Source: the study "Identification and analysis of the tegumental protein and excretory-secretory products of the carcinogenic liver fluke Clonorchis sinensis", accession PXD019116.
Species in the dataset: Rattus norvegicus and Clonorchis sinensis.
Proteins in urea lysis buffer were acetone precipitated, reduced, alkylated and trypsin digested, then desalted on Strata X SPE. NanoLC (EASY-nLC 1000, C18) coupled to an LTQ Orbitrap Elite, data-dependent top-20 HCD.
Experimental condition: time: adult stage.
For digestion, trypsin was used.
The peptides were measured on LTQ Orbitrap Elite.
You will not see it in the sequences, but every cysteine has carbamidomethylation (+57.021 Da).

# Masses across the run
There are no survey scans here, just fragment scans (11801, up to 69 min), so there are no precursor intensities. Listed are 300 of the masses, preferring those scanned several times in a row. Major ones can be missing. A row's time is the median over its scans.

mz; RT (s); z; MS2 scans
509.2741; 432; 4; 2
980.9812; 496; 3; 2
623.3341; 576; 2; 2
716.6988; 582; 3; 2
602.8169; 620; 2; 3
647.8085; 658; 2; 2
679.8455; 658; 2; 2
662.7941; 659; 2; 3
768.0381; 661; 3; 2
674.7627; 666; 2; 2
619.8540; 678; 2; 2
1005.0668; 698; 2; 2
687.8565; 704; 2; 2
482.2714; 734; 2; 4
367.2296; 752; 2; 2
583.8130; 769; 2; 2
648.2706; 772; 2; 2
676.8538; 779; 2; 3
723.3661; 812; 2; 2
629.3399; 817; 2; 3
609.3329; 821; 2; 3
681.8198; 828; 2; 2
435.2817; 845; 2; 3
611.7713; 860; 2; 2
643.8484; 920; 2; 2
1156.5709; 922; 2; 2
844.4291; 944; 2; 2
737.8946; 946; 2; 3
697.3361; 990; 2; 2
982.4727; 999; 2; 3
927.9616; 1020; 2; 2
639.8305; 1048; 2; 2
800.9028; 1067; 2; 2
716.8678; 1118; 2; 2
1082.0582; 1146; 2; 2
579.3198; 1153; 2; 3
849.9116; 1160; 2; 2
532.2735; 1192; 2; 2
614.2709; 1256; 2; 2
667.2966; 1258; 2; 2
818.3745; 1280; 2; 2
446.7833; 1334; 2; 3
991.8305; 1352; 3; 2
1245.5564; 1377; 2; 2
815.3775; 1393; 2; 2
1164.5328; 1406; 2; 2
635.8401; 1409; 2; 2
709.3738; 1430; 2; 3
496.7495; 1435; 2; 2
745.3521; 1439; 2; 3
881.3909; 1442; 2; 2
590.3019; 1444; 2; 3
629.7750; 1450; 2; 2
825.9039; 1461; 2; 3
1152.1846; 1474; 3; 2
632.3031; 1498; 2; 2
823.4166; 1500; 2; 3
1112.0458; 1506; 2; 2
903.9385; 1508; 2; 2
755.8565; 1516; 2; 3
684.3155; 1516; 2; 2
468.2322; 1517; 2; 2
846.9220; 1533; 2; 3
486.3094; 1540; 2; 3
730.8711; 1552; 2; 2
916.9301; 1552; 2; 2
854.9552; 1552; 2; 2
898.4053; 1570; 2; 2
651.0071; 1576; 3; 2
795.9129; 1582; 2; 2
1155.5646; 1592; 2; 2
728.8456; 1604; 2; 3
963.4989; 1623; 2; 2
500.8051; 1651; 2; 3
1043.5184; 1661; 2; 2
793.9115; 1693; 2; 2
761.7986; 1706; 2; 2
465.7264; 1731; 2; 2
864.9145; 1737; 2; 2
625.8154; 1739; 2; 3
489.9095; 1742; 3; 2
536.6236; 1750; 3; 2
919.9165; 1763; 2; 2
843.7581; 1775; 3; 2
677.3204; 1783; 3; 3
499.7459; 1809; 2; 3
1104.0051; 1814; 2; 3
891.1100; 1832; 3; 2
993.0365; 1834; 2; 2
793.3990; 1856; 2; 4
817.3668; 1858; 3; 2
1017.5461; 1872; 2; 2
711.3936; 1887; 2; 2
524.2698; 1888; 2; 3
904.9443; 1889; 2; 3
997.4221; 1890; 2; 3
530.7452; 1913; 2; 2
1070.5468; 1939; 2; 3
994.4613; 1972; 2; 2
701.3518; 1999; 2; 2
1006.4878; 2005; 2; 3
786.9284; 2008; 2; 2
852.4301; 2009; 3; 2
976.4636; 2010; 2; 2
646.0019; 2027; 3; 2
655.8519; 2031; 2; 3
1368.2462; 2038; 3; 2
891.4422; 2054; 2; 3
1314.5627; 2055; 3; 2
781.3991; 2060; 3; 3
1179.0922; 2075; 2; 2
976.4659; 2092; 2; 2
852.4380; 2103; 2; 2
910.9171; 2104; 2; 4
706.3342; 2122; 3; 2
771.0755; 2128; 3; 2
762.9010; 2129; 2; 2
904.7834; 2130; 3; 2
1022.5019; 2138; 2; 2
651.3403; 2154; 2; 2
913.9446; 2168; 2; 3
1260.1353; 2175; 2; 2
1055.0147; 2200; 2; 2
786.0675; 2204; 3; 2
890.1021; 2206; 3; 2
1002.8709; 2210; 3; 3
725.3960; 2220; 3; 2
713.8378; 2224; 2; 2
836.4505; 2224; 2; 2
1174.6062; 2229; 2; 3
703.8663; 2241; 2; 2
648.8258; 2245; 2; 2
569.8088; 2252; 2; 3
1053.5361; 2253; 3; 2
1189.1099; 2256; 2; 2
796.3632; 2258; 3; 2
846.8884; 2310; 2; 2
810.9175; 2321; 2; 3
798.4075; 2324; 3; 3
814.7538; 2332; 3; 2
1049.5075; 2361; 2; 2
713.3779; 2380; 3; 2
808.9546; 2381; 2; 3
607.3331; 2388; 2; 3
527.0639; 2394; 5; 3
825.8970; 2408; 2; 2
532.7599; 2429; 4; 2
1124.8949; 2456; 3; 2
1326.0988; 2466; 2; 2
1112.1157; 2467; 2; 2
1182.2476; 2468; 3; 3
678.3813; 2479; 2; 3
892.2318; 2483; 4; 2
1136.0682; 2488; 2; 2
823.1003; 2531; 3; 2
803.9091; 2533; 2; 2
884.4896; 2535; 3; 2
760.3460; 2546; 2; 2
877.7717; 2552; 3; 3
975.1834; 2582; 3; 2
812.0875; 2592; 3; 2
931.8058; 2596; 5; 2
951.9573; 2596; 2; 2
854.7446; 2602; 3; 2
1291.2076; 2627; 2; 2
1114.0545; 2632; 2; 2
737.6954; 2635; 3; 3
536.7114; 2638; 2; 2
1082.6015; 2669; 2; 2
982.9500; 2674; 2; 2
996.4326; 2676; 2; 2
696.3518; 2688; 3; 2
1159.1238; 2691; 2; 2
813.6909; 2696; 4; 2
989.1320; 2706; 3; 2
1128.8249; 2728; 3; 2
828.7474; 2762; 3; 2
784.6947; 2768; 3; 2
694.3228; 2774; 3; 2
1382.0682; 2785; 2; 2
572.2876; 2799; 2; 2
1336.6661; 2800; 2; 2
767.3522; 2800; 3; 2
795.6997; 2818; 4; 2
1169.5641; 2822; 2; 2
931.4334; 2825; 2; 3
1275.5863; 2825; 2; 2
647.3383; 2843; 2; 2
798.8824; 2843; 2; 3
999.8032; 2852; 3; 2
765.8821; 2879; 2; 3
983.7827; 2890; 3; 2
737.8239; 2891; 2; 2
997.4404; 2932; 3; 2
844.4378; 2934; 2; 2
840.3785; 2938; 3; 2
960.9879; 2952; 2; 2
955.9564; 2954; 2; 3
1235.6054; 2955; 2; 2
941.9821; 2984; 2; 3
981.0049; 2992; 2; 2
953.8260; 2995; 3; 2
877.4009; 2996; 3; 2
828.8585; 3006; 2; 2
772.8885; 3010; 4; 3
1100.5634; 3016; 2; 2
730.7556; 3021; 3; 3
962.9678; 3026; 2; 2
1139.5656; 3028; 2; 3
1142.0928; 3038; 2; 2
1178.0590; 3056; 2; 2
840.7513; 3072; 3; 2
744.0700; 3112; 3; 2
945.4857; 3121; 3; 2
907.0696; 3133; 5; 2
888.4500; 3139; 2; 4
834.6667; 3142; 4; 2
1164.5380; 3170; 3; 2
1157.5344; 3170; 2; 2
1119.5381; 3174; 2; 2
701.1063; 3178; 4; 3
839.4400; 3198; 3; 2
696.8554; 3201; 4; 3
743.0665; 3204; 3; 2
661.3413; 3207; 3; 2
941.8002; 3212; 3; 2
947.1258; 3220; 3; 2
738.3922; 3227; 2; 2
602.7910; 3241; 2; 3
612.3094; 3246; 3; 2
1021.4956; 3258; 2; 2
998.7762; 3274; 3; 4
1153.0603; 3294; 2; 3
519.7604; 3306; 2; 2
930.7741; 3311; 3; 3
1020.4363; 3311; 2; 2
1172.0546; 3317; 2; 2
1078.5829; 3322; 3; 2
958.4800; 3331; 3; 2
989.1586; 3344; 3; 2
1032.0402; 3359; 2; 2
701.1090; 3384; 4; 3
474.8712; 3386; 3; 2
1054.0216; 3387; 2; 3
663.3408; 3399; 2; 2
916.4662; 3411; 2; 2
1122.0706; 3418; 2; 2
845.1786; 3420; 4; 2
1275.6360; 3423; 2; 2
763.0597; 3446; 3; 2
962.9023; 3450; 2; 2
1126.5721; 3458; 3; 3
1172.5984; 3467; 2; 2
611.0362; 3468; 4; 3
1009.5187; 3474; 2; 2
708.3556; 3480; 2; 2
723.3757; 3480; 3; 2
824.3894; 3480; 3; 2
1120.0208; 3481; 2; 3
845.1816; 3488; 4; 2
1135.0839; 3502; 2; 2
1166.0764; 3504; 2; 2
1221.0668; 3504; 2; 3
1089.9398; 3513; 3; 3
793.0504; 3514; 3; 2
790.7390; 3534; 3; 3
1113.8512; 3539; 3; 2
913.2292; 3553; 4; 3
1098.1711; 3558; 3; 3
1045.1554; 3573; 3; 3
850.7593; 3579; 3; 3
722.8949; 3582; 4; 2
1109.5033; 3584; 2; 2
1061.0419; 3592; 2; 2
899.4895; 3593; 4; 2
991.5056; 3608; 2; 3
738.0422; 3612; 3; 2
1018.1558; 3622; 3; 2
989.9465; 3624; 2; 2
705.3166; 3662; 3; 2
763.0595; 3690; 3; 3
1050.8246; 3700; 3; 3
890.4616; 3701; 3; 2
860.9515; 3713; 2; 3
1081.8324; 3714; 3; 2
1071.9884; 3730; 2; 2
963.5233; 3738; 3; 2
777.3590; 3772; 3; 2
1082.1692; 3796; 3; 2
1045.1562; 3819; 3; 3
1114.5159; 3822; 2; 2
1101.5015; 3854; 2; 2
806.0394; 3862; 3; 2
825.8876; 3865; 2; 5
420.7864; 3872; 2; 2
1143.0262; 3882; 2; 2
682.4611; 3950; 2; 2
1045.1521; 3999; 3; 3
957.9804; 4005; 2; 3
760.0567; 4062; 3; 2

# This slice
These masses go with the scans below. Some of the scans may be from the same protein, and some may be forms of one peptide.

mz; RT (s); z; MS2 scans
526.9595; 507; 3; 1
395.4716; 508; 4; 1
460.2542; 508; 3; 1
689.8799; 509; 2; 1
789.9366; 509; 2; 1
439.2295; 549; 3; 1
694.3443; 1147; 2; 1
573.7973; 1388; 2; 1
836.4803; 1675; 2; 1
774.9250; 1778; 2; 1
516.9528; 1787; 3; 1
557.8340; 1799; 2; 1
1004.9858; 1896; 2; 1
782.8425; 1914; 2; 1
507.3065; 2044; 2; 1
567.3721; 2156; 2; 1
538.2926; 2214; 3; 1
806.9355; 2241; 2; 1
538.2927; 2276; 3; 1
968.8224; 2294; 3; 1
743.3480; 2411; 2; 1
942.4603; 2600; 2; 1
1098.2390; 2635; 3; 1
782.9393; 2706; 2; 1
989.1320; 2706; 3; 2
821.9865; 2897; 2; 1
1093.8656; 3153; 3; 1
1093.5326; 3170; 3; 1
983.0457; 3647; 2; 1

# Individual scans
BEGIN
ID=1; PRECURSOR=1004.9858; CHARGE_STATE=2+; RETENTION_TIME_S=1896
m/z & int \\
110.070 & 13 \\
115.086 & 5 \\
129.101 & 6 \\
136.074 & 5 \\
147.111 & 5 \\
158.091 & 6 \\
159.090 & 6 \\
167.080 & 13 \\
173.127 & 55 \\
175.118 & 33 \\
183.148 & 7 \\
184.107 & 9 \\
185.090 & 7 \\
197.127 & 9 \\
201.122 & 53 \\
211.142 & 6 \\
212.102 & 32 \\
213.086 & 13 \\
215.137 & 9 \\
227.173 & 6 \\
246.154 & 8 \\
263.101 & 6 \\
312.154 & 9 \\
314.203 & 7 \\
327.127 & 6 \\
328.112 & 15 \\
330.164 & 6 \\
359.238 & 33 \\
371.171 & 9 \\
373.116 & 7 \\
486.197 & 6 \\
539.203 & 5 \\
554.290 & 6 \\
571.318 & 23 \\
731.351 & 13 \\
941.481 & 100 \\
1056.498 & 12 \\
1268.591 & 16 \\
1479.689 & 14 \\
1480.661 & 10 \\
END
Putative peptide: SLLTDPNPDDPLCPDIAR, 99%
Ion assignments:
175.118  y1
246.154  y2
359.238  y3
571.318  y5
731.351  y6
941.481  y8
1056.498  y9
1268.591  y11
1479.689  y13
201.122  b2
314.203  b3
158.091  y1-NH3
554.290  y5-NH3
173.127  a2
183.148  internal-PL-CO
184.107  internal-PN-CO
185.090  internal-DP-CO
197.127  internal-LT-H2O
211.142  internal-PL
212.102  internal-PN
213.086  internal-DP
215.137  internal-LT
227.173  internal-LL
312.154  internal-LTD-H2O
327.127  internal-DPN
328.112  internal-PDD
330.164  internal-LTD
371.171  internal-PLC
373.116  internal-CPD
486.197  internal-DPLC
539.203  internal-PNPDD

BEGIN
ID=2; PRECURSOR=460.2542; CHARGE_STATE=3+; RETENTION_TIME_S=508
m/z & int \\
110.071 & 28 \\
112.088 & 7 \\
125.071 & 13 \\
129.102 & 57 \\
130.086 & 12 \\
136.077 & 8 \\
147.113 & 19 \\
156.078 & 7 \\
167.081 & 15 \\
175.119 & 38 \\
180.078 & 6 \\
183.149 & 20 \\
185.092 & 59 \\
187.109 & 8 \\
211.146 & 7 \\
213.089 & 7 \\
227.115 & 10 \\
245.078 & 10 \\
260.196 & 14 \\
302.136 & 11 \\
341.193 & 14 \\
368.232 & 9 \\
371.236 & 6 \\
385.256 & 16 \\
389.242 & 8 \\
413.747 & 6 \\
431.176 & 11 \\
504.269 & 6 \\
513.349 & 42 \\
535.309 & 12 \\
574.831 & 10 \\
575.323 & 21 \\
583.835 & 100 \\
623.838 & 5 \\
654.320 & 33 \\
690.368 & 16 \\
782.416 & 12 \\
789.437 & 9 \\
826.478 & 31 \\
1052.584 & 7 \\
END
Putative peptide: DPPSRPTDKPLR, 99%
Ion assignments:
175.119  y1
385.256  y3
513.349  y4
826.478  y7
413.747  y7^2
535.309  y9^2
583.835  y10^2
213.089  b2
368.232  y3-NH3
1052.584  y9-NH3
574.831  y10-H2O^2
575.323  y10-NH3^2
185.092  a2
183.149  internal-PL-CO
211.146  internal-PL
341.193  internal-PSR
654.320  internal-PSRPTD
112.088  R-NH3 immonium

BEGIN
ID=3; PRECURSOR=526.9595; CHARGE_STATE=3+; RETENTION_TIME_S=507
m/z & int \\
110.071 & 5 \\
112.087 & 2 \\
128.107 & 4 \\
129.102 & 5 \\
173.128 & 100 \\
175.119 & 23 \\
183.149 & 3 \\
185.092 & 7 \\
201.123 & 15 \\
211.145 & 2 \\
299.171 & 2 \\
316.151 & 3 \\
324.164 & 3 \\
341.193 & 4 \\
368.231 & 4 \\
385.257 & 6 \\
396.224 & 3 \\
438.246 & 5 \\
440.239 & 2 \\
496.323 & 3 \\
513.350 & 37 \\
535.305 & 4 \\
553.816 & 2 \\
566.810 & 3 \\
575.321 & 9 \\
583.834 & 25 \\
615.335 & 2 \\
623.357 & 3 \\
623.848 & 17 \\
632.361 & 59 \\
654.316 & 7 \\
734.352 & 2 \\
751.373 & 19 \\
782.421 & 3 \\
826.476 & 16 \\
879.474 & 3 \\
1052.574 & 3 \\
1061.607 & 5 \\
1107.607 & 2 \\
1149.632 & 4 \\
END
Compared with scan 2, this peptide measures about 200.12 Da heavier. Recurring here: scan 2's y1, y3, y4, y7, y9^2 and y10^2.
Putative peptide: SIDPPSRPTDKPLR, 99%
Ion assignments:
175.119  y1
385.257  y3
513.350  y4
826.476  y7
535.305  y9^2
583.834  y10^2
632.361  y11^2
201.123  b2
316.151  b3
368.231  y3-NH3
496.323  y4-NH3
1052.574  y9-NH3
1149.632  y10-NH3
575.321  y10-NH3^2
623.357  y11-H2O^2
623.848  y11-NH3^2
173.128  a2
183.149  internal-PL-CO
185.092  internal-PS
211.145  internal-PL
341.193  internal-PSR
438.246  internal-PPSR
654.316  internal-PSRPTD
112.087  R-NH3 immonium

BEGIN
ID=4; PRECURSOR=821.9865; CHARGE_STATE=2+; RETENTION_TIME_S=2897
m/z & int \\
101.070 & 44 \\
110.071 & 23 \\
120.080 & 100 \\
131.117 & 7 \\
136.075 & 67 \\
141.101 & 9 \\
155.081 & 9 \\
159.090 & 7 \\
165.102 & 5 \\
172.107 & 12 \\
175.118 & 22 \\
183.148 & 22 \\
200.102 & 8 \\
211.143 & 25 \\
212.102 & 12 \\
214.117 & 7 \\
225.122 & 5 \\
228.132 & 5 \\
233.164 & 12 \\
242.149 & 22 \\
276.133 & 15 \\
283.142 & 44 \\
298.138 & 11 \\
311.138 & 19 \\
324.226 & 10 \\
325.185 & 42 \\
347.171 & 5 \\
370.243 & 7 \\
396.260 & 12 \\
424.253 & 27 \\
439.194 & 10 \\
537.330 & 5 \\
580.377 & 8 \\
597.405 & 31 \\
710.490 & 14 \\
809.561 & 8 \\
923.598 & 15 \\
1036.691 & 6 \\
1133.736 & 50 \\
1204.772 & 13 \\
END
Putative peptide: YFQAPLNVIPILVR, 99%
Ion assignments:
175.118  y1
597.405  y5
710.490  y6
809.561  y7
923.598  y8
1036.691  y9
1133.736  y10
1204.772  y11
311.138  b2
439.194  b3
370.243  y3-NH3
580.377  y5-NH3
283.142  a2
172.107  internal-QA-CO
183.148  internal-PL-CO
200.102  internal-QA
211.143  internal-PL
214.117  internal-NV
228.132  internal-LN
276.133  internal-FQ
324.226  internal-IPI
325.185  internal-PLN
347.171  internal-FQA
424.253  internal-PLNV
101.070  Q immonium
120.080  F immonium
136.075  Y immonium

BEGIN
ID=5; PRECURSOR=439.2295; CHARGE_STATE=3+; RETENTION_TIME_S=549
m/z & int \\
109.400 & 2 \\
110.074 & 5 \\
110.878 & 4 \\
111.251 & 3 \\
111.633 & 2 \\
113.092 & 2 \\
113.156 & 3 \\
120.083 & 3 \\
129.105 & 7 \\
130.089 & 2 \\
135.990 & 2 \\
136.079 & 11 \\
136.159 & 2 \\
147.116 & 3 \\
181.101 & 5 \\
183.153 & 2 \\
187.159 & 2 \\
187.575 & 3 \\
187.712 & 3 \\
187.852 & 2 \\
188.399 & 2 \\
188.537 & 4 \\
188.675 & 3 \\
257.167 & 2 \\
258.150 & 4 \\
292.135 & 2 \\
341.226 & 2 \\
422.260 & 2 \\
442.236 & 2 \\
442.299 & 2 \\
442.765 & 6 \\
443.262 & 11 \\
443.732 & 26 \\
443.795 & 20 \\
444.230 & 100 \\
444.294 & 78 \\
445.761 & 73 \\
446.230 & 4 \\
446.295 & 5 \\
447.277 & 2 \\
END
Putative peptide: no confident match

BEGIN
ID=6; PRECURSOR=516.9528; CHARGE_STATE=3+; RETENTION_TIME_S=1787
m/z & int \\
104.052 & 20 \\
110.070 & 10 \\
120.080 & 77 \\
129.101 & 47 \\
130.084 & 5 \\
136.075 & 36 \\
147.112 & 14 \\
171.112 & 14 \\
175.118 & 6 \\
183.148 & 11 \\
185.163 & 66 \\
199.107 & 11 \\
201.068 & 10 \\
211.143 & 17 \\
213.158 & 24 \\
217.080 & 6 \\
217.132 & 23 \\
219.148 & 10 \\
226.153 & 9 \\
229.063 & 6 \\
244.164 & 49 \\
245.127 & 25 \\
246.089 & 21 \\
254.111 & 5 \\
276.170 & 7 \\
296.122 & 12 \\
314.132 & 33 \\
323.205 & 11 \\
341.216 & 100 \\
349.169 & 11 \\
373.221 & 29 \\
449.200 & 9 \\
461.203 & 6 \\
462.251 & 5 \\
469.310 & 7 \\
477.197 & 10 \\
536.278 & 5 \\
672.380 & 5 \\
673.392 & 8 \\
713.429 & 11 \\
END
Putative peptide: IVFPTDYPFKPPK, 99%
Ion assignments:
147.112  y1
244.164  y2
341.216  y3
171.112  y3^2
469.310  y4
713.429  y6
213.158  b2
129.101  y1-H2O
130.084  y1-NH3
226.153  y2-H2O
323.205  y3-H2O
185.163  a2
199.107  internal-PT
217.080  internal-TD
217.132  internal-FP-CO
245.127  internal-FP
276.170  internal-FK
296.122  internal-PTD-H2O
314.132  internal-PTD
373.221  internal-PFK
461.203  internal-FPTD
477.197  internal-PTDY
120.080  F immonium
136.075  Y immonium

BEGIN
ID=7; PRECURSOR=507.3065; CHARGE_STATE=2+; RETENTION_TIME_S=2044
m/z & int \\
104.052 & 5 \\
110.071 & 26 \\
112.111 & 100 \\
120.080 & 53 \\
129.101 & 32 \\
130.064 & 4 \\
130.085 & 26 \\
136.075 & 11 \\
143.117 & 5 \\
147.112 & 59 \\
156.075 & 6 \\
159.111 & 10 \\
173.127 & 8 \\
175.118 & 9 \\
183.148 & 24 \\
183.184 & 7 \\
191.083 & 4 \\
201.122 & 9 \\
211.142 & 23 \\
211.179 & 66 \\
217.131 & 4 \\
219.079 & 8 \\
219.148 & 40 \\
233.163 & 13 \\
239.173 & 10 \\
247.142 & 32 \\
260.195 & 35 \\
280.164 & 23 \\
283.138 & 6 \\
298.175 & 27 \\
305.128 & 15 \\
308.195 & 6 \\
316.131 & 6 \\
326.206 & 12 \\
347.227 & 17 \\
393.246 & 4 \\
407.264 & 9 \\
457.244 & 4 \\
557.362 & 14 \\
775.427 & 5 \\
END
Putative peptide: unidentified

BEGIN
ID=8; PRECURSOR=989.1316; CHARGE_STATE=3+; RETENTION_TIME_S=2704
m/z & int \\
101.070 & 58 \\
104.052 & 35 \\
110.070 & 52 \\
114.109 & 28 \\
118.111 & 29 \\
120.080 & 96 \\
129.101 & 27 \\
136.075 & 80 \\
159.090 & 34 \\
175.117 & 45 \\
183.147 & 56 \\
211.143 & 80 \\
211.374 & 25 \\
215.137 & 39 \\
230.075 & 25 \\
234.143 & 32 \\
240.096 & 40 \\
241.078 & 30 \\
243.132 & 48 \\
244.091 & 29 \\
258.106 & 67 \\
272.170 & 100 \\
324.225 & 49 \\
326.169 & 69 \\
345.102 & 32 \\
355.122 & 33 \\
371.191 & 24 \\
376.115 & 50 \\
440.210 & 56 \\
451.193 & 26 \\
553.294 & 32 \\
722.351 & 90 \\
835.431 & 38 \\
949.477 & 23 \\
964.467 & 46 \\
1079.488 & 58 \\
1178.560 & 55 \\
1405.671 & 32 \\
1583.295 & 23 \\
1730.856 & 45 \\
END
Putative peptide: IEQENFMEDVPLDNLVDELPSHEPR, 90%
Ion assignments:
175.117  y1
272.170  y2
722.351  y6
835.431  y7
964.467  y8
1079.488  y9
1178.560  y10
1405.671  y12
1730.856  y15
243.132  b2
371.191  b3
215.137  a2
326.169  internal-PLD
376.115  internal-MED
440.210  internal-PLDN
451.193  internal-PSHE
553.294  internal-PLDNL
101.070  Q immonium
104.052  M immonium
110.070  H immonium
120.080  F immonium

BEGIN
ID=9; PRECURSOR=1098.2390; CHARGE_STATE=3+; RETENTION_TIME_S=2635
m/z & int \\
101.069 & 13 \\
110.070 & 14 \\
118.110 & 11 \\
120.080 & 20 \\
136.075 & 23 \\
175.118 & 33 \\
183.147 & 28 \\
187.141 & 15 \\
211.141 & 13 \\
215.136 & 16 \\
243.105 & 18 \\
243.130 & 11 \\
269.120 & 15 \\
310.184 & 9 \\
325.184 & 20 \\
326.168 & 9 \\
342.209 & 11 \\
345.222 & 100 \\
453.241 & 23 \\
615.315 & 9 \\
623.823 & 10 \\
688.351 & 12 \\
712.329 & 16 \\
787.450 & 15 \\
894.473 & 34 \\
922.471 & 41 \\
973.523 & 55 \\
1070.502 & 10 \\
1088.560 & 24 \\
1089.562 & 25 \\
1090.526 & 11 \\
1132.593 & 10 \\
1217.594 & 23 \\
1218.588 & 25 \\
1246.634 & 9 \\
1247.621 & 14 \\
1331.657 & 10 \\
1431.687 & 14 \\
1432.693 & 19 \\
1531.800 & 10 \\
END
Putative peptide: not identified

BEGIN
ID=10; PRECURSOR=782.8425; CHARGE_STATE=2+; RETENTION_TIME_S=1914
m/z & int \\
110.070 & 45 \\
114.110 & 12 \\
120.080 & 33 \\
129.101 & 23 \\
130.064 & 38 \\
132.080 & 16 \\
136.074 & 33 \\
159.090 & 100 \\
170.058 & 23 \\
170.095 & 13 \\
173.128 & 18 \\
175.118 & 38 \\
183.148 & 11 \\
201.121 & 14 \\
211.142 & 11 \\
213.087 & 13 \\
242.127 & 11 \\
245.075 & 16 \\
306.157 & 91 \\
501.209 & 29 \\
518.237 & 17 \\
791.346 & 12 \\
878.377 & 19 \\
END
Putative peptide: WTGDNLSSWPDMR, 90%
Ion assignments:
175.118  y1
306.157  y2
518.237  y4
791.346  y6
878.377  y7
501.209  y4-NH3
173.128  internal-LS-CO
201.121  internal-LS
213.087  internal-PD
159.090  W immonium

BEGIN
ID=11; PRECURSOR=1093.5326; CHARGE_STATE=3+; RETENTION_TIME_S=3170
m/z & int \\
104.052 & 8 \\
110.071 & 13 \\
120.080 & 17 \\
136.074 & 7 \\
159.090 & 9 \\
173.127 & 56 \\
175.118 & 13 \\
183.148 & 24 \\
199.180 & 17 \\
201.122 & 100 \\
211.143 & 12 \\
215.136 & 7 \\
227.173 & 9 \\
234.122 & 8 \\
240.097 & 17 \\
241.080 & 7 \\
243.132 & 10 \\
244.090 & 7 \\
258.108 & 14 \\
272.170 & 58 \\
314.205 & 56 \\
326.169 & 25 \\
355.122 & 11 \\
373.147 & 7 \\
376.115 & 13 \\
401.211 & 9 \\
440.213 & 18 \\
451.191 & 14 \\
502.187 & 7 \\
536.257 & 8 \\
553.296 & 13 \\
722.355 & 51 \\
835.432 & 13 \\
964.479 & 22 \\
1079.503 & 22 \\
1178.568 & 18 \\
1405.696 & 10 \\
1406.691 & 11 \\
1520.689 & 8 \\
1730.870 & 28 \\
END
Against scan 8, the neutral mass is about 313.20 Da heavier. Recurring here: scan 8's y2, y6, y7, y8, y9, y10, y12 and y15.
Putative peptide: SLLIEQENFMEDVPLDNLVDELPSHEPR, 90%
Ion assignments:
175.118  y1
272.170  y2
401.211  y3
722.355  y6
835.432  y7
964.479  y8
1079.503  y9
1178.568  y10
1405.696  y12
1730.870  y15
201.122  b2
314.205  b3
173.127  a2
183.148  internal-PL-CO
199.180  internal-LL-CO
211.143  internal-PL
215.136  internal-IE-CO
227.173  internal-LL
240.097  internal-EQ-H2O
243.132  internal-IE
244.090  internal-EN
258.108  internal-EQ
326.169  internal-PLD
376.115  internal-MED
440.213  internal-PLDN
451.191  internal-PSHE
553.296  internal-PLDNL
104.052  M immonium
110.071  H immonium
120.080  F immonium
1406.691  y12+i

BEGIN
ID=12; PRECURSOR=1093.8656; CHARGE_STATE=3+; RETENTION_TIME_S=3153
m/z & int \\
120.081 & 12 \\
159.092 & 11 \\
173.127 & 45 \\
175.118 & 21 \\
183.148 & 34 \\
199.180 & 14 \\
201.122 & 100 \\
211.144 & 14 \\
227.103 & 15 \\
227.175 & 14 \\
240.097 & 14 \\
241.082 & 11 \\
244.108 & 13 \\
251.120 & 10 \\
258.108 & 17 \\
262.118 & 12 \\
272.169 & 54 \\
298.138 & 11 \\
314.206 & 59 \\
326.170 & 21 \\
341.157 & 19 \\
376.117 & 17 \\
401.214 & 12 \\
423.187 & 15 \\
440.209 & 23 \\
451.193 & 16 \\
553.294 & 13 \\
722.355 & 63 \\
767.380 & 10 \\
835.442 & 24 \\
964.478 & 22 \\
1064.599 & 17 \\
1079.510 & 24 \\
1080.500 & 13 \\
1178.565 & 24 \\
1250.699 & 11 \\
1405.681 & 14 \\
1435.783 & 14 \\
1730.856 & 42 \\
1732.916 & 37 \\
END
Putative peptide: SLLIEQENFMEDVPLDNLVDELPSHEPR as its M+1 isotope, 80%; else SLLIEQEN[Deamidated]FMEDVPLDNLVDELPSHEPR, 5%; else other, 15%
The 1 Da shift has two readings: isotope or deamidation.
Ion assignments, assuming the first:
175.118  y1
272.169  y2
401.214  y3
722.355  y6
835.442  y7
964.478  y8
1079.510  y9
1178.565  y10
1405.681  y12
1730.856  y15
201.122  b2
314.206  b3
173.127  a2
183.148  internal-PL-CO
199.180  internal-LL-CO
211.144  internal-PL
227.103  internal-EP
227.175  internal-LL
240.097  internal-EQ-H2O
258.108  internal-EQ
262.118  internal-NF
326.170  internal-PLD
376.117  internal-MED
440.209  internal-PLDN
451.193  internal-PSHE
553.294  internal-PLDNL
120.081  F immonium

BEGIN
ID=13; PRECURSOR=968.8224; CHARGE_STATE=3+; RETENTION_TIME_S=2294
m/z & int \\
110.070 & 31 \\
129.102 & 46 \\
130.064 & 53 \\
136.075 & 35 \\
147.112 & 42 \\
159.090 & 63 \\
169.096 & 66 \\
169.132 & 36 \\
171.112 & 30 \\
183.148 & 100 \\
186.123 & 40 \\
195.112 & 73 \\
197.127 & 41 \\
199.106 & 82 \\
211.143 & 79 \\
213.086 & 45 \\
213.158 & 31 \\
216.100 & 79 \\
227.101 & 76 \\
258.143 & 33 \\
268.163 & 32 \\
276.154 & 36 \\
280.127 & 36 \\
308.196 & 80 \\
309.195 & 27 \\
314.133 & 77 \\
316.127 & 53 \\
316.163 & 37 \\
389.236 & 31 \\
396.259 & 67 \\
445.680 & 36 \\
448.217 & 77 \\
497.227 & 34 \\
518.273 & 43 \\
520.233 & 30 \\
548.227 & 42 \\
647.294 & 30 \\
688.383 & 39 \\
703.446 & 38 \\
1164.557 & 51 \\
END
Putative peptide: WEPPIPLGKPDVNAPEPTDYAVELEK, 90%
Ion assignments:
147.112  y1
276.154  y2
389.236  y3
518.273  y4
688.383  y6
1164.557  y10
316.127  b2
129.102  y1-H2O
258.143  y2-H2O
268.163  internal-PLG
308.196  internal-PPI
314.133  internal-PTD
396.259  internal-PLGK
136.075  Y immonium
159.090  W immonium

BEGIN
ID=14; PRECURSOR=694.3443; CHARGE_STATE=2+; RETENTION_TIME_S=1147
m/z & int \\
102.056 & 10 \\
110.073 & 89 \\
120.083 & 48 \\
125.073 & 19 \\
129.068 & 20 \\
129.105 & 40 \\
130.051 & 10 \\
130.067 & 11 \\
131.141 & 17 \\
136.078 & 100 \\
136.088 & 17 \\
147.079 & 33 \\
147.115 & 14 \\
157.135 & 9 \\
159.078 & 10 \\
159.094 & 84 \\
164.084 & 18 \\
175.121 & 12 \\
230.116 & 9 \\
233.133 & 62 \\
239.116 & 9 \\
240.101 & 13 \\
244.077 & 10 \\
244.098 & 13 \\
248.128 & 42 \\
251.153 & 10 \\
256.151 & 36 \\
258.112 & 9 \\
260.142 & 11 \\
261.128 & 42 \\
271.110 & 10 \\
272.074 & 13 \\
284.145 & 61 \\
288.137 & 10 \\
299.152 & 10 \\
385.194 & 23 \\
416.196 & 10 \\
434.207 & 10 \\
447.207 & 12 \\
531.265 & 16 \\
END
Putative peptide: unidentified

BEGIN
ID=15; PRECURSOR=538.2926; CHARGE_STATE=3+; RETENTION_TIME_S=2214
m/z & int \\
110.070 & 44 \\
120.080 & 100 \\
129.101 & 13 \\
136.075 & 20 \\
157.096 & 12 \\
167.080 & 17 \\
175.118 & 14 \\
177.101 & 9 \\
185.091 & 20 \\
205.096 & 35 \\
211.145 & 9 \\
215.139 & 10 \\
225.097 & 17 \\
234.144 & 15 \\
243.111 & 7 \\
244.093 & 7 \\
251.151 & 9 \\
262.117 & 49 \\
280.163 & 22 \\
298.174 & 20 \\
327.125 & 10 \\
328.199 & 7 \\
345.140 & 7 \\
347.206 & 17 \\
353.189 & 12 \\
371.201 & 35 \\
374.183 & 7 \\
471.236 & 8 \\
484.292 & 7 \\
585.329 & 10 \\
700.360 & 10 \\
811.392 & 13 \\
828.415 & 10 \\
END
Putative peptide: FGGLPSLIQDTLHSK, 99%
Ion assignments:
234.144  y2
371.201  y3
484.292  y4
585.329  y5
700.360  y6
828.415  y7
205.096  b2
262.117  b3
129.101  y1-H2O
353.189  y3-H2O
811.392  y7-NH3
177.101  a2
157.096  internal-PS-CO
167.080  internal-PS-H2O
185.091  internal-PS
215.139  internal-TL
225.097  internal-HS
244.093  internal-QD
251.151  internal-LH
280.163  internal-LPS-H2O
298.174  internal-LPS
327.125  internal-QDT-H2O
345.140  internal-QDT
110.070  H immonium
120.080  F immonium

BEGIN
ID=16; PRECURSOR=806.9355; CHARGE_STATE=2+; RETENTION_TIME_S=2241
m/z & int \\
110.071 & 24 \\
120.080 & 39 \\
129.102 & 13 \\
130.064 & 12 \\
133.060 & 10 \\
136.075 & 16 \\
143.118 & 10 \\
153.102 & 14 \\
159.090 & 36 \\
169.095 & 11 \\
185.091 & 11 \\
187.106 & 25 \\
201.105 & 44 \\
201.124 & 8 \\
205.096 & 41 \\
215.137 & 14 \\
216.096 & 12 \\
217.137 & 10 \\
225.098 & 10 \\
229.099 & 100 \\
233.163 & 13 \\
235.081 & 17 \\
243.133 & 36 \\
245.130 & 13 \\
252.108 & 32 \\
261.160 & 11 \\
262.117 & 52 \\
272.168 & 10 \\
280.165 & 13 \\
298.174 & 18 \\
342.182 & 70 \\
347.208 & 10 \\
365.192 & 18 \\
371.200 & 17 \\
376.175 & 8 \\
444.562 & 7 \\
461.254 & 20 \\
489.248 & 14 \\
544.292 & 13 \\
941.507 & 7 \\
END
Same neutral mass as scan 15, in a different charge state and at about the same time. The peaks in common include that scan's b2, b3 and y3.
Putative peptide: FGGLPSLIQDTLHSK, 90%
Ion assignments:
371.200  y3
941.507  y8
205.096  b2
262.117  b3
129.102  y1-H2O
280.165  internal-LPS-H2O
298.174  internal-LPS
110.071  H immonium
120.080  F immonium

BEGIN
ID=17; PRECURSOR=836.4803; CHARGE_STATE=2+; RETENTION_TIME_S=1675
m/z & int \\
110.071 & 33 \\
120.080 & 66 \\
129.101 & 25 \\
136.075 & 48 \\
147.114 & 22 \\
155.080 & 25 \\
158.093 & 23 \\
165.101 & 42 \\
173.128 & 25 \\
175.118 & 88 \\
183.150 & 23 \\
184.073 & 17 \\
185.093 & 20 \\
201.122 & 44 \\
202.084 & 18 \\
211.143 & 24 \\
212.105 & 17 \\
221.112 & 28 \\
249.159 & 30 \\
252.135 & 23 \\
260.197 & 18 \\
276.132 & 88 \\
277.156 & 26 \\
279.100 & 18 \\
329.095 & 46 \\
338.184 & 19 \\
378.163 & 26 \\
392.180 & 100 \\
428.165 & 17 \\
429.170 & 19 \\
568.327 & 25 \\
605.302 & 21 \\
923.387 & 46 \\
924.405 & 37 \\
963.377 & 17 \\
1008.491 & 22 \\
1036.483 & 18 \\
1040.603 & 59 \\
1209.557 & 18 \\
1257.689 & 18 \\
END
Putative peptide: FQVTRPNLETVLVR, 60%; else other, 40%
Ion assignments:
175.118  y1
1040.603  y9
276.132  b2
158.093  y1-NH3
120.080  F immonium

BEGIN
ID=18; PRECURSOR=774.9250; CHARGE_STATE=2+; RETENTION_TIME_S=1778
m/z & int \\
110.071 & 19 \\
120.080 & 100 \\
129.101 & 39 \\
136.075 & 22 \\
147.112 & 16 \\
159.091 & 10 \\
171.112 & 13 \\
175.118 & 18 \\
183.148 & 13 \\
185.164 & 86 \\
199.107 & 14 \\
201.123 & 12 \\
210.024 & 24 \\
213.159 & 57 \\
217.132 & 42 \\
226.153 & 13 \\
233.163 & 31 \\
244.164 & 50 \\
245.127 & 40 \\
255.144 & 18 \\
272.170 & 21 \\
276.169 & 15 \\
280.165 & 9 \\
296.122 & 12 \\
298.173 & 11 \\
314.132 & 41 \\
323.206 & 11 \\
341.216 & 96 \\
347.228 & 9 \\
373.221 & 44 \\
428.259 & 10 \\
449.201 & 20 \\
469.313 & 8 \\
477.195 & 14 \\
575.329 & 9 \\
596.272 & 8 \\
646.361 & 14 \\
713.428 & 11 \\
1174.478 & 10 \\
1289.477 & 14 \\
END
Same neutral mass as scan 6, at another charge and at about the same time. Shared peaks include scan 6's b2, y1, y2, y3, y4 and y6.
Putative peptide: IVFPTDYPFKPPK, 99%
Ion assignments:
147.112  y1
244.164  y2
341.216  y3
469.313  y4
713.428  y6
213.159  b2
129.101  y1-H2O
226.153  y2-H2O
323.206  y3-H2O
185.164  a2
171.112  internal-PT-CO
199.107  internal-PT
217.132  internal-FP-CO
245.127  internal-FP
276.169  internal-FK
296.122  internal-PTD-H2O
314.132  internal-PTD
373.221  internal-PFK
477.195  internal-PTDY
120.080  F immonium
136.075  Y immonium

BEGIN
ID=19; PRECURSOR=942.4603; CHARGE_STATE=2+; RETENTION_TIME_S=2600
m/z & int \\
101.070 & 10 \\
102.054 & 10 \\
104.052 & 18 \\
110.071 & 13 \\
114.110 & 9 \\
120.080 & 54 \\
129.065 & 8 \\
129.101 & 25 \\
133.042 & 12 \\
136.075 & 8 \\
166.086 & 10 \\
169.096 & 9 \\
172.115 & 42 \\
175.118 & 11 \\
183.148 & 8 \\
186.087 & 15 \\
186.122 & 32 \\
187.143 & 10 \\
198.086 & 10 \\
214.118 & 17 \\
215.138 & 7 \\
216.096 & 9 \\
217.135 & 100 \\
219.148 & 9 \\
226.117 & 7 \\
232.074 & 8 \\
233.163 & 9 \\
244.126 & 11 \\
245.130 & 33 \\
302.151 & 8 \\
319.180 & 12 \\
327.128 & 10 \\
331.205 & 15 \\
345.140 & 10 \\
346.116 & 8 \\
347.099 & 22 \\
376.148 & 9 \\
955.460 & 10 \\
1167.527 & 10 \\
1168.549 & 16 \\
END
Putative peptide: not identified

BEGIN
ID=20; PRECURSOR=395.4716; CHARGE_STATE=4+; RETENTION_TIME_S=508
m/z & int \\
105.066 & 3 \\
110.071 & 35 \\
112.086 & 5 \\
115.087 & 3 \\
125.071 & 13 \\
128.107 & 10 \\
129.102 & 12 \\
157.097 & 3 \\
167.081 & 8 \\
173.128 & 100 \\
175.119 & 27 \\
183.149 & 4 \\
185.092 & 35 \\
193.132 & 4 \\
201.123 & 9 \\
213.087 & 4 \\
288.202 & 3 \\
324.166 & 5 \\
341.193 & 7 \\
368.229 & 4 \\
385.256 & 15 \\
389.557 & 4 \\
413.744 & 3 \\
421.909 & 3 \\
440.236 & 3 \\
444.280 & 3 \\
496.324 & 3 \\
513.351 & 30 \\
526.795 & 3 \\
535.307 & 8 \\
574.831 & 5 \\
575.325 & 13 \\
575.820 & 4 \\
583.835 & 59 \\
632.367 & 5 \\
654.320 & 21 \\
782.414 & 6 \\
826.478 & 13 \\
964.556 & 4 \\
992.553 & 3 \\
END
The same neutral mass as scan 3, at another charge and at about the same time. Shared peaks include that scan's b2, y1, y3, y4, y7, y9^2, y10^2 and y11^2.
Putative peptide: SIDPPSRPTDKPLR, 99%
Ion assignments:
175.119  y1
288.202  y2
385.256  y3
193.132  y3^2
513.351  y4
826.478  y7
413.744  y7^2
535.307  y9^2
583.835  y10^2
389.557  y10^3
632.367  y11^2
421.909  y11^3
201.123  b2
368.229  y3-NH3
496.324  y4-NH3
526.795  y9-NH3^2
574.831  y10-H2O^2
575.325  y10-NH3^2
173.128  a2
157.097  internal-PS-CO
167.081  internal-PS-H2O
185.092  internal-PS
213.087  internal-DP
341.193  internal-PSR
654.320  internal-PSRPTD
112.086  R-NH3 immonium

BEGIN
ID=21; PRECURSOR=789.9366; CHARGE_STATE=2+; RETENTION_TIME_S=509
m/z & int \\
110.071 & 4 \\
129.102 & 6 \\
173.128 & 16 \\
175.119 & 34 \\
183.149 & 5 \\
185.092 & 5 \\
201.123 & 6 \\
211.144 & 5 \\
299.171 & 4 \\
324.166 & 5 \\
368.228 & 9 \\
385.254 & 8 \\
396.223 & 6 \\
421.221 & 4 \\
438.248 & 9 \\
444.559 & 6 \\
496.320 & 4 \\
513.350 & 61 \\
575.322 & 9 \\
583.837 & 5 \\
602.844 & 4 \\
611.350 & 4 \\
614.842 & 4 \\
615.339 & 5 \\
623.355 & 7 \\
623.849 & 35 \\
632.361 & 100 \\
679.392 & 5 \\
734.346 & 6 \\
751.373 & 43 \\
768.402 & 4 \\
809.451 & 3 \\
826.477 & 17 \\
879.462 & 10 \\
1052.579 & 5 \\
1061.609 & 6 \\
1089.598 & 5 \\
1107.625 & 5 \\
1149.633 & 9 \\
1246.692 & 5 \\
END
Same neutral mass as scan 20, in a different charge state and at about the same time. The peaks in common include that scan's b2, y1, y3, y4, y7, y10^2 and y11^2.
Putative peptide: SIDPPSRPTDKPLR, 99%
Ion assignments:
175.119  y1
385.254  y3
513.350  y4
826.477  y7
583.837  y10^2
632.361  y11^2
201.123  b2
368.228  y3-NH3
496.320  y4-NH3
611.350  y5-NH3
809.451  y7-NH3
1052.579  y9-NH3
1149.633  y10-NH3
575.322  y10-NH3^2
1246.692  y11-NH3
623.355  y11-H2O^2
623.849  y11-NH3^2
173.128  a2
183.149  internal-PL-CO
185.092  internal-PS
211.144  internal-PL
438.248  internal-PPSR

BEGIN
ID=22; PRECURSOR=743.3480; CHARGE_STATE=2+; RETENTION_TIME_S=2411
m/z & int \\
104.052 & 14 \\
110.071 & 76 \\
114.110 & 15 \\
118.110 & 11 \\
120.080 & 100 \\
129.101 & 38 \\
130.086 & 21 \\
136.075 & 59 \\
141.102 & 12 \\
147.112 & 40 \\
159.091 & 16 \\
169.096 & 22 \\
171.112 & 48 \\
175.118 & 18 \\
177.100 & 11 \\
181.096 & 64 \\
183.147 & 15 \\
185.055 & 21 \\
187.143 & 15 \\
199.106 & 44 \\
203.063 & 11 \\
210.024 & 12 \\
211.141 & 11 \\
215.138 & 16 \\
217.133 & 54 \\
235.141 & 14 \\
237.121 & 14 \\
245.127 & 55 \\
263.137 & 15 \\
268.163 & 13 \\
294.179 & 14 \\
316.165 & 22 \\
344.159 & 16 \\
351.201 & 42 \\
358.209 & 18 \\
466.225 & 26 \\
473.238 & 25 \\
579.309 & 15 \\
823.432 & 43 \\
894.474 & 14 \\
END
Putative peptide: DDPTYAPFLDGFK, 99%
Ion assignments:
147.112  y1
294.179  y2
351.201  y3
466.225  y4
579.309  y5
823.432  y7
894.474  y8
129.101  y1-H2O
130.086  y1-NH3
203.063  a2
316.165  internal-APF
358.209  internal-PFL
473.238  internal-PFLD
120.080  F immonium
136.075  Y immonium

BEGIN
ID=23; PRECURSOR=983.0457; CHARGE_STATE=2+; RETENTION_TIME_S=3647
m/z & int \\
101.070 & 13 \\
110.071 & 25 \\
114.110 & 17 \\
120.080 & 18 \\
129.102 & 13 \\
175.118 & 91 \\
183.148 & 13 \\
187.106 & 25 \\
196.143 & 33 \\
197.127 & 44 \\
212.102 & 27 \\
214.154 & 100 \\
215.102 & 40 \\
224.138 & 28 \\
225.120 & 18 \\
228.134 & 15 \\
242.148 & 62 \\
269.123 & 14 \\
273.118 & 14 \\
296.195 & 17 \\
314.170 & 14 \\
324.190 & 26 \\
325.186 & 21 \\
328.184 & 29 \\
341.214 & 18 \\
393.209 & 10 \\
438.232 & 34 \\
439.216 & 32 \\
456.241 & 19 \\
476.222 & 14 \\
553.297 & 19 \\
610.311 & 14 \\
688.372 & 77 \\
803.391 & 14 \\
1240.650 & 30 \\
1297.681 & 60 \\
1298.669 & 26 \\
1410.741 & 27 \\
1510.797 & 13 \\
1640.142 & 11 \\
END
Putative peptide: QLVDVLGPNLIDLVWDR, 99%
Ion assignments:
175.118  y1
476.222  y3
688.372  y5
803.391  y6
1240.650  y10
1297.681  y11
242.148  b2
341.214  b3
456.241  b4
273.118  y2-NH3
224.138  b2-H2O
225.120  b2-NH3
324.190  b3-NH3
438.232  b4-H2O
439.216  b4-NH3
101.070  a1
214.154  a2
187.106  internal-VD-CO
212.102  internal-PN
215.102  internal-VD
228.134  internal-NL
269.123  internal-GPN
314.170  internal-VDV
325.186  internal-PNL
328.184  internal-LVD
553.297  internal-PNLID

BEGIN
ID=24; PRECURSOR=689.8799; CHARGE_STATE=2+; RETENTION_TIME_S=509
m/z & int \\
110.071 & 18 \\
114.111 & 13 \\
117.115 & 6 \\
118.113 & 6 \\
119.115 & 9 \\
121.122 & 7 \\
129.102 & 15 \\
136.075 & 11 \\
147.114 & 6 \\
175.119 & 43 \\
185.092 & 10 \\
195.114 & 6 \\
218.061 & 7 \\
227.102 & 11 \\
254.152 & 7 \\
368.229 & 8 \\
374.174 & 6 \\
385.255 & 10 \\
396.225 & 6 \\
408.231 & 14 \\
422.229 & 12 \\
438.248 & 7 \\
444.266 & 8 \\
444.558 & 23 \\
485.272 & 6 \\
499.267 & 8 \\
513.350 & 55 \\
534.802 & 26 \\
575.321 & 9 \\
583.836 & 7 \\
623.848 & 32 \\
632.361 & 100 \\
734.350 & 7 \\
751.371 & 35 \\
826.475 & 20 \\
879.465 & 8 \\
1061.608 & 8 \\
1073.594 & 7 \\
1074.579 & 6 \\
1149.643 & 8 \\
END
The same neutral mass as scan 2, at another charge and at about the same time. Shared peaks include that scan's y1, y3, y4, y7 and y10^2.
Putative peptide: DPPSRPTDKPLR, 90%
Ion assignments:
175.119  y1
385.255  y3
513.350  y4
826.475  y7
583.836  y10^2
632.361  y11^2
751.371  b7
368.229  y3-NH3
1149.643  y10-NH3
575.321  y10-NH3^2
623.848  y11-NH3^2
734.350  b7-NH3
185.092  a2
195.114  internal-PP
438.248  internal-PPSR

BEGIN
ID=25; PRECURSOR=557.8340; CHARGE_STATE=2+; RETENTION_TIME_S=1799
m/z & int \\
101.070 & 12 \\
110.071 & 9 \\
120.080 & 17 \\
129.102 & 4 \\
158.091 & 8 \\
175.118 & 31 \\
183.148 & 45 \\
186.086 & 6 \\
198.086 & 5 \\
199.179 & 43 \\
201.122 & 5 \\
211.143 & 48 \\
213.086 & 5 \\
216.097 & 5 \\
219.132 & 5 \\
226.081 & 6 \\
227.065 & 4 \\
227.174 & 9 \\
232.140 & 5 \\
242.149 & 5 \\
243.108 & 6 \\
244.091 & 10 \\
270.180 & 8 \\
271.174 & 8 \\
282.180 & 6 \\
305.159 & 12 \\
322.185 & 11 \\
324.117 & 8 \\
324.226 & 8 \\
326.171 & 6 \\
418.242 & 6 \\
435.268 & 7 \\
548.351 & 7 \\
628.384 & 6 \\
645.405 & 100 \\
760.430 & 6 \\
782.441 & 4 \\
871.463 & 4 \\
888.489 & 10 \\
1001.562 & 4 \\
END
Putative peptide: IIQDPLIFR, 99%
Ion assignments:
175.118  y1
322.185  y2
435.268  y3
548.351  y4
645.405  y5
760.430  y6
888.489  y7
1001.562  y8
227.174  b2
158.091  y1-NH3
305.159  y2-NH3
418.242  y3-NH3
871.463  y7-NH3
199.179  a2
183.148  internal-PL-CO
211.143  internal-PL
213.086  internal-DP
216.097  internal-QD-CO
242.149  internal-IQ
244.091  internal-QD
324.226  internal-PLI
326.171  internal-DPL
101.070  Q immonium
120.080  F immonium

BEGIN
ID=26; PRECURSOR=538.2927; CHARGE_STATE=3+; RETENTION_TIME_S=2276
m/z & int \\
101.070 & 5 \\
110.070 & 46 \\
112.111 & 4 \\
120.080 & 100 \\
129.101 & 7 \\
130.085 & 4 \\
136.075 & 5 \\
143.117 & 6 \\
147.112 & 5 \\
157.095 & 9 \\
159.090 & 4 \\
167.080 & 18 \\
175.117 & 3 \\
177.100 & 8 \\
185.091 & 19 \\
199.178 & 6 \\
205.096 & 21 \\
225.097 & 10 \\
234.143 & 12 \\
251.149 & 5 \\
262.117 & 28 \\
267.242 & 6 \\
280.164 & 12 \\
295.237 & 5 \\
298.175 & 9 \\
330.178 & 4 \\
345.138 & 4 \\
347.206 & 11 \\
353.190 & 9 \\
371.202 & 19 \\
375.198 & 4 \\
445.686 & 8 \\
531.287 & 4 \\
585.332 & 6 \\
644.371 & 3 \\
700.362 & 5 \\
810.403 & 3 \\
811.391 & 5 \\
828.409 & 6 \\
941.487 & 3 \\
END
The same neutral mass as scan 16, in a different charge state. The peaks in common include scan 16's b2, b3 and y3.
Putative peptide: FGGLPSLIQDTLHSK, 99%
Ion assignments:
147.112  y1
234.143  y2
371.202  y3
585.332  y5
700.362  y6
828.409  y7
205.096  b2
262.117  b3
375.198  b4
129.101  y1-H2O
130.085  y1-NH3
353.190  y3-H2O
810.403  y7-H2O
811.391  y7-NH3
177.100  a2
347.206  a4
157.095  internal-PS-CO
167.080  internal-PS-H2O
185.091  internal-PS
225.097  internal-HS
251.149  internal-LH
280.164  internal-LPS-H2O
298.175  internal-LPS
345.138  internal-QDT
101.070  Q immonium
110.070  H immonium
120.080  F immonium

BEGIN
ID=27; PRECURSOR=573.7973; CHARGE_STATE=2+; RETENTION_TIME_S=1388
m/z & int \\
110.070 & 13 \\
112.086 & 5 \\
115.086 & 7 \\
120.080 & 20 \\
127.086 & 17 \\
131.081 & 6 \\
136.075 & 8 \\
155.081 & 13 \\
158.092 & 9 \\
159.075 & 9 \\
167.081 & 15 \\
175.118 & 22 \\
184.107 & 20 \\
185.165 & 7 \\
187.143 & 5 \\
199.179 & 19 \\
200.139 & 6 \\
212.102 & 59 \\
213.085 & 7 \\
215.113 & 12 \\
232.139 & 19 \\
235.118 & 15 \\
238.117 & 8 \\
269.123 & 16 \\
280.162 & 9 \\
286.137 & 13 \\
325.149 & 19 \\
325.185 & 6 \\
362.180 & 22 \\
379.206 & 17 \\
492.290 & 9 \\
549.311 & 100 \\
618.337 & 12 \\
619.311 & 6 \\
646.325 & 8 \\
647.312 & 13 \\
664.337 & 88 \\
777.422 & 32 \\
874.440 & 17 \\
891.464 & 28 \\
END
Putative peptide: NPSAEFIGVGR, 55%; else other, 45%
Ion assignments:
175.118  y1
232.139  y2
777.422  y7
212.102  b2
158.092  y1-NH3
215.113  y2-NH3
184.107  a2
112.086  R-NH3 immonium
120.080  F immonium

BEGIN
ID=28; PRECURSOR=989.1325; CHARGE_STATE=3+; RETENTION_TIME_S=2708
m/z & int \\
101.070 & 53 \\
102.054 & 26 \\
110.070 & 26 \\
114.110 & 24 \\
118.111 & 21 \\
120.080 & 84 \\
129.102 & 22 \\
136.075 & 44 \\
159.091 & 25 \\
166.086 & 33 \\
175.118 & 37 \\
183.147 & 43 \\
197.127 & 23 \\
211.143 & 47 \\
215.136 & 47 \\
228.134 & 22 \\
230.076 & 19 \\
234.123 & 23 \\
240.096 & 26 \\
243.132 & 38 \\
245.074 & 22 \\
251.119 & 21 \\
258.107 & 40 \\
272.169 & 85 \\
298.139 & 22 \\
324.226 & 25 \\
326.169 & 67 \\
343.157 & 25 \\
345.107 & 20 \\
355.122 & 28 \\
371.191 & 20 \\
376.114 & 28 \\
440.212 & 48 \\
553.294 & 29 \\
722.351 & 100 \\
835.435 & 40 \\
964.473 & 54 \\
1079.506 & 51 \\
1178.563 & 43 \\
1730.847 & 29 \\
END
The same precursor as scan 8 and at about the same time. Recurring here: scan 8's y1, y2, y6, y7, y8, y9, y10 and y15.
Putative peptide: IEQENFMEDVPLDNLVDELPSHEPR, 90%
Ion assignments:
175.118  y1
272.169  y2
722.351  y6
835.435  y7
964.473  y8
1079.506  y9
1178.563  y10
1730.847  y15
243.132  b2
371.191  b3
215.136  a2
183.147  internal-PL-CO
197.127  internal-VP
211.143  internal-PL
228.134  internal-NL
230.076  internal-DN
240.096  internal-EQ-H2O
245.074  internal-ED
258.107  internal-EQ
326.169  internal-PLD
343.157  internal-LDN
376.114  internal-MED
440.212  internal-PLDN
553.294  internal-PLDNL
101.070  Q immonium
102.054  E immonium
110.070  H immonium
120.080  F immonium

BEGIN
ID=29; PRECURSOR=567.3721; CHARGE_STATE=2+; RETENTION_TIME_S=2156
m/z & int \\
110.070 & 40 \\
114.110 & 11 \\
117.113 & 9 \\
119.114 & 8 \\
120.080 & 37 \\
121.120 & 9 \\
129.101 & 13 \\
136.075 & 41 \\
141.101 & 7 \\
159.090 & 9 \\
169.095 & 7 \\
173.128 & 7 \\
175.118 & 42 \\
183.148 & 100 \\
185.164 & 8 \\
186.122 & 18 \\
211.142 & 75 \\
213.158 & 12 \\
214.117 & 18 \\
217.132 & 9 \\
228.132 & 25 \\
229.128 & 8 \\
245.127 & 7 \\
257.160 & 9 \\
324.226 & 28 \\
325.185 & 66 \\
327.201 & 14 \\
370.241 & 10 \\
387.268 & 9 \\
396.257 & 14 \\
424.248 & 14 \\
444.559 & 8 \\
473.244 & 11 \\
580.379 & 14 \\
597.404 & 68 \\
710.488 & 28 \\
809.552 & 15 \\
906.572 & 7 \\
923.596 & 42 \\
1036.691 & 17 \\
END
Against scan 4, the neutral mass is about 509.23 Da lighter. The peaks in common include scan 4's y1, y5, y6, y7 and y8.
Putative peptide: PLNVIPILVR, 99%
Ion assignments:
175.118  y1
387.268  y3
597.404  y5
710.488  y6
809.552  y7
923.596  y8
211.142  b2
325.185  b3
424.248  b4
257.160  y2-NH3
370.241  y3-NH3
580.379  y5-NH3
906.572  y8-NH3
183.148  a2
396.257  a4
185.164  internal-VI-CO
186.122  internal-NV-CO
213.158  internal-VI
214.117  internal-NV
228.132  internal-LN
324.226  internal-IPI
327.201  internal-LNV

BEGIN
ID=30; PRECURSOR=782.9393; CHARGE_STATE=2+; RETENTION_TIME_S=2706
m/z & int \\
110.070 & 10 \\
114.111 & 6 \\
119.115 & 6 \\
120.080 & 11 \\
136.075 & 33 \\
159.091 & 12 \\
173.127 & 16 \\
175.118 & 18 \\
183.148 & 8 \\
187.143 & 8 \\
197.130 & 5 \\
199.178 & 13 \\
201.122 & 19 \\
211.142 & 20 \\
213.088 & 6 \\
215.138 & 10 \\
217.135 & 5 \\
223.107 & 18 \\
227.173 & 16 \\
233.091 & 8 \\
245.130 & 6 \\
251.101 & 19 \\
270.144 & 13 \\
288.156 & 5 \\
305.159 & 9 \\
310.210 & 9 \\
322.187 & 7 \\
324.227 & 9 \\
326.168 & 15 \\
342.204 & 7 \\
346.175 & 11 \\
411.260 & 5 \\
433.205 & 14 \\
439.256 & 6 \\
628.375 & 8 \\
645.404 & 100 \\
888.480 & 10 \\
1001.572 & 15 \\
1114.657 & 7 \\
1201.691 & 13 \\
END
Compared with scan 25, the neutral mass is about 450.21 Da heavier. The peaks in common include scan 25's y1, y2, y5 and y8.
Putative peptide: YSISIIQDPLIFR, 99%
Ion assignments:
175.118  y1
322.187  y2
645.404  y5
1001.572  y8
1114.657  y9
1201.691  y10
251.101  b2
305.159  y2-NH3
628.375  y5-NH3
233.091  b2-H2O
346.175  b3-H2O
433.205  b4-H2O
223.107  a2
173.127  internal-SI-CO
183.148  internal-PL-CO
199.178  internal-II-CO
201.122  internal-SI
211.142  internal-PL
227.173  internal-II
270.144  internal-SIS-H2O
288.156  internal-SIS
324.227  internal-PLI
326.168  internal-DPL
439.256  internal-DPLI
120.080  F immonium
136.075  Y immonium

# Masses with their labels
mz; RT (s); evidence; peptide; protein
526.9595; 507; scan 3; SIDPPSRPTDKPLR; Elongation factor 1-alpha (B1WA65)
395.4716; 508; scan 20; SIDPPSRPTDKPLR; Elongation factor 1-alpha (B1WA65)
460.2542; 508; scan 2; DPPSRPTDKPLR; Elongation factor 1-alpha (B1WA65)
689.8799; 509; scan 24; DPPSRPTDKPLR; Elongation factor 1-alpha (B1WA65)
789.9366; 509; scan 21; SIDPPSRPTDKPLR; Elongation factor 1-alpha (B1WA65)
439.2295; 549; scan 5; not assigned; -
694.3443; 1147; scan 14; not assigned; -
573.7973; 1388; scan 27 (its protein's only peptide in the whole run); NPSAEFIGVGR (uncertain); gamma-glutamylcyclotransferase (A0A8T1M0X0), if the peptide is right (rests on one peptide)
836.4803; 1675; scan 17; FQVTRPNLETVLVR (uncertain); Very low-density lipoprotein receptor (G7YHG2), if the peptide is right
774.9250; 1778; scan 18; IVFPTDYPFKPPK; Ubiquitin-conjugating enzyme E2-17 kDa (A0A8T1N1M3)
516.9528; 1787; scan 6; IVFPTDYPFKPPK; Ubiquitin-conjugating enzyme E2-17 kDa (A0A8T1N1M3)
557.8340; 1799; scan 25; IIQDPLIFR; Very low-density lipoprotein receptor (G7YHG2)
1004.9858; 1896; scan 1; SLLTDPNPDDPLCPDIAR; Ubiquitin-conjugating enzyme E2-17 kDa (A0A8T1N1M3)
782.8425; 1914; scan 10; WTGDNLSSWPDMR; Lysosomal alpha-glucosidase (A0A419PZA5)
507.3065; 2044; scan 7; not assigned; -
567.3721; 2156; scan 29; PLNVIPILVR; Lysosomal alpha-glucosidase (A0A419PZA5)
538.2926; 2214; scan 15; FGGLPSLIQDTLHSK; Lysosomal alpha-glucosidase (A0A419PZA5)
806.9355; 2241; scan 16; FGGLPSLIQDTLHSK; Lysosomal alpha-glucosidase (A0A419PZA5)
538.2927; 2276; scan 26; FGGLPSLIQDTLHSK; Lysosomal alpha-glucosidase (A0A419PZA5)
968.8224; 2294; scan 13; WEPPIPLGKPDVNAPEPTDYAVELEK; Lysosomal alpha-glucosidase (A0A419PZA5)
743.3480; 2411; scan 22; DDPTYAPFLDGFK; Lysosomal alpha-glucosidase (A0A419PZA5)
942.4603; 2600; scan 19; not assigned; -
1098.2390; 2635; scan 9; not assigned; -
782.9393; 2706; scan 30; YSISIIQDPLIFR; Very low-density lipoprotein receptor (G7YHG2)
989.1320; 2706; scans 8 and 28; IEQENFMEDVPLDNLVDELPSHEPR; Glia maturation factor beta (A0A8T1MQ17)
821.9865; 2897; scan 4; YFQAPLNVIPILVR; Lysosomal alpha-glucosidase (A0A419PZA5)
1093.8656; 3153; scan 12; SLLIEQENFMEDVPLDNLVDELPSHEPR as its M+1 isotope (uncertain); Glia maturation factor beta (A0A8T1MQ17)
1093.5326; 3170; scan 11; SLLIEQENFMEDVPLDNLVDELPSHEPR; Glia maturation factor beta (A0A8T1MQ17)
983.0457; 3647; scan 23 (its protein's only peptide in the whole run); QLVDVLGPNLIDLVWDR; Xaa-Pro aminopeptidase (G7Y3H4) (rests on one peptide)

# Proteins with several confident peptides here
- Scans 1, 6 and 18: 2 peptides of Ubiquitin-conjugating enzyme E2-17 kDa (CSKR_203784, A0A8T1N1M3). These scans cover residues 54-66 and 108-125 of its 147 residues.
- Scans 2, 3, 20, 21 and 24: 2 peptides of Elongation factor 1-alpha (CLF_109937, B1WA65). These scans cover residues 234-247 of its 461 residues.
- Scans 4, 10, 13, 15, 16, 22, 26 and 29: 6 peptides of Lysosomal alpha-glucosidase (CSKR_105949, A0A419PZA5). These scans cover residues 136-161, 373-387, 404-416, 569-581 and 745-758 of its 904 residues.
- Scans 8, 11, 12 and 28: 2 peptides of Glia maturation factor beta (CSKR_110129, A0A8T1MQ17). These scans cover residues 39-66 of its 141 residues.
- Scans 25 and 30: 2 peptides of Very low-density lipoprotein receptor (CLF_107989, G7YHG2). These scans cover residues 481-493 of its 3150 residues. Scan 17 may belong here too.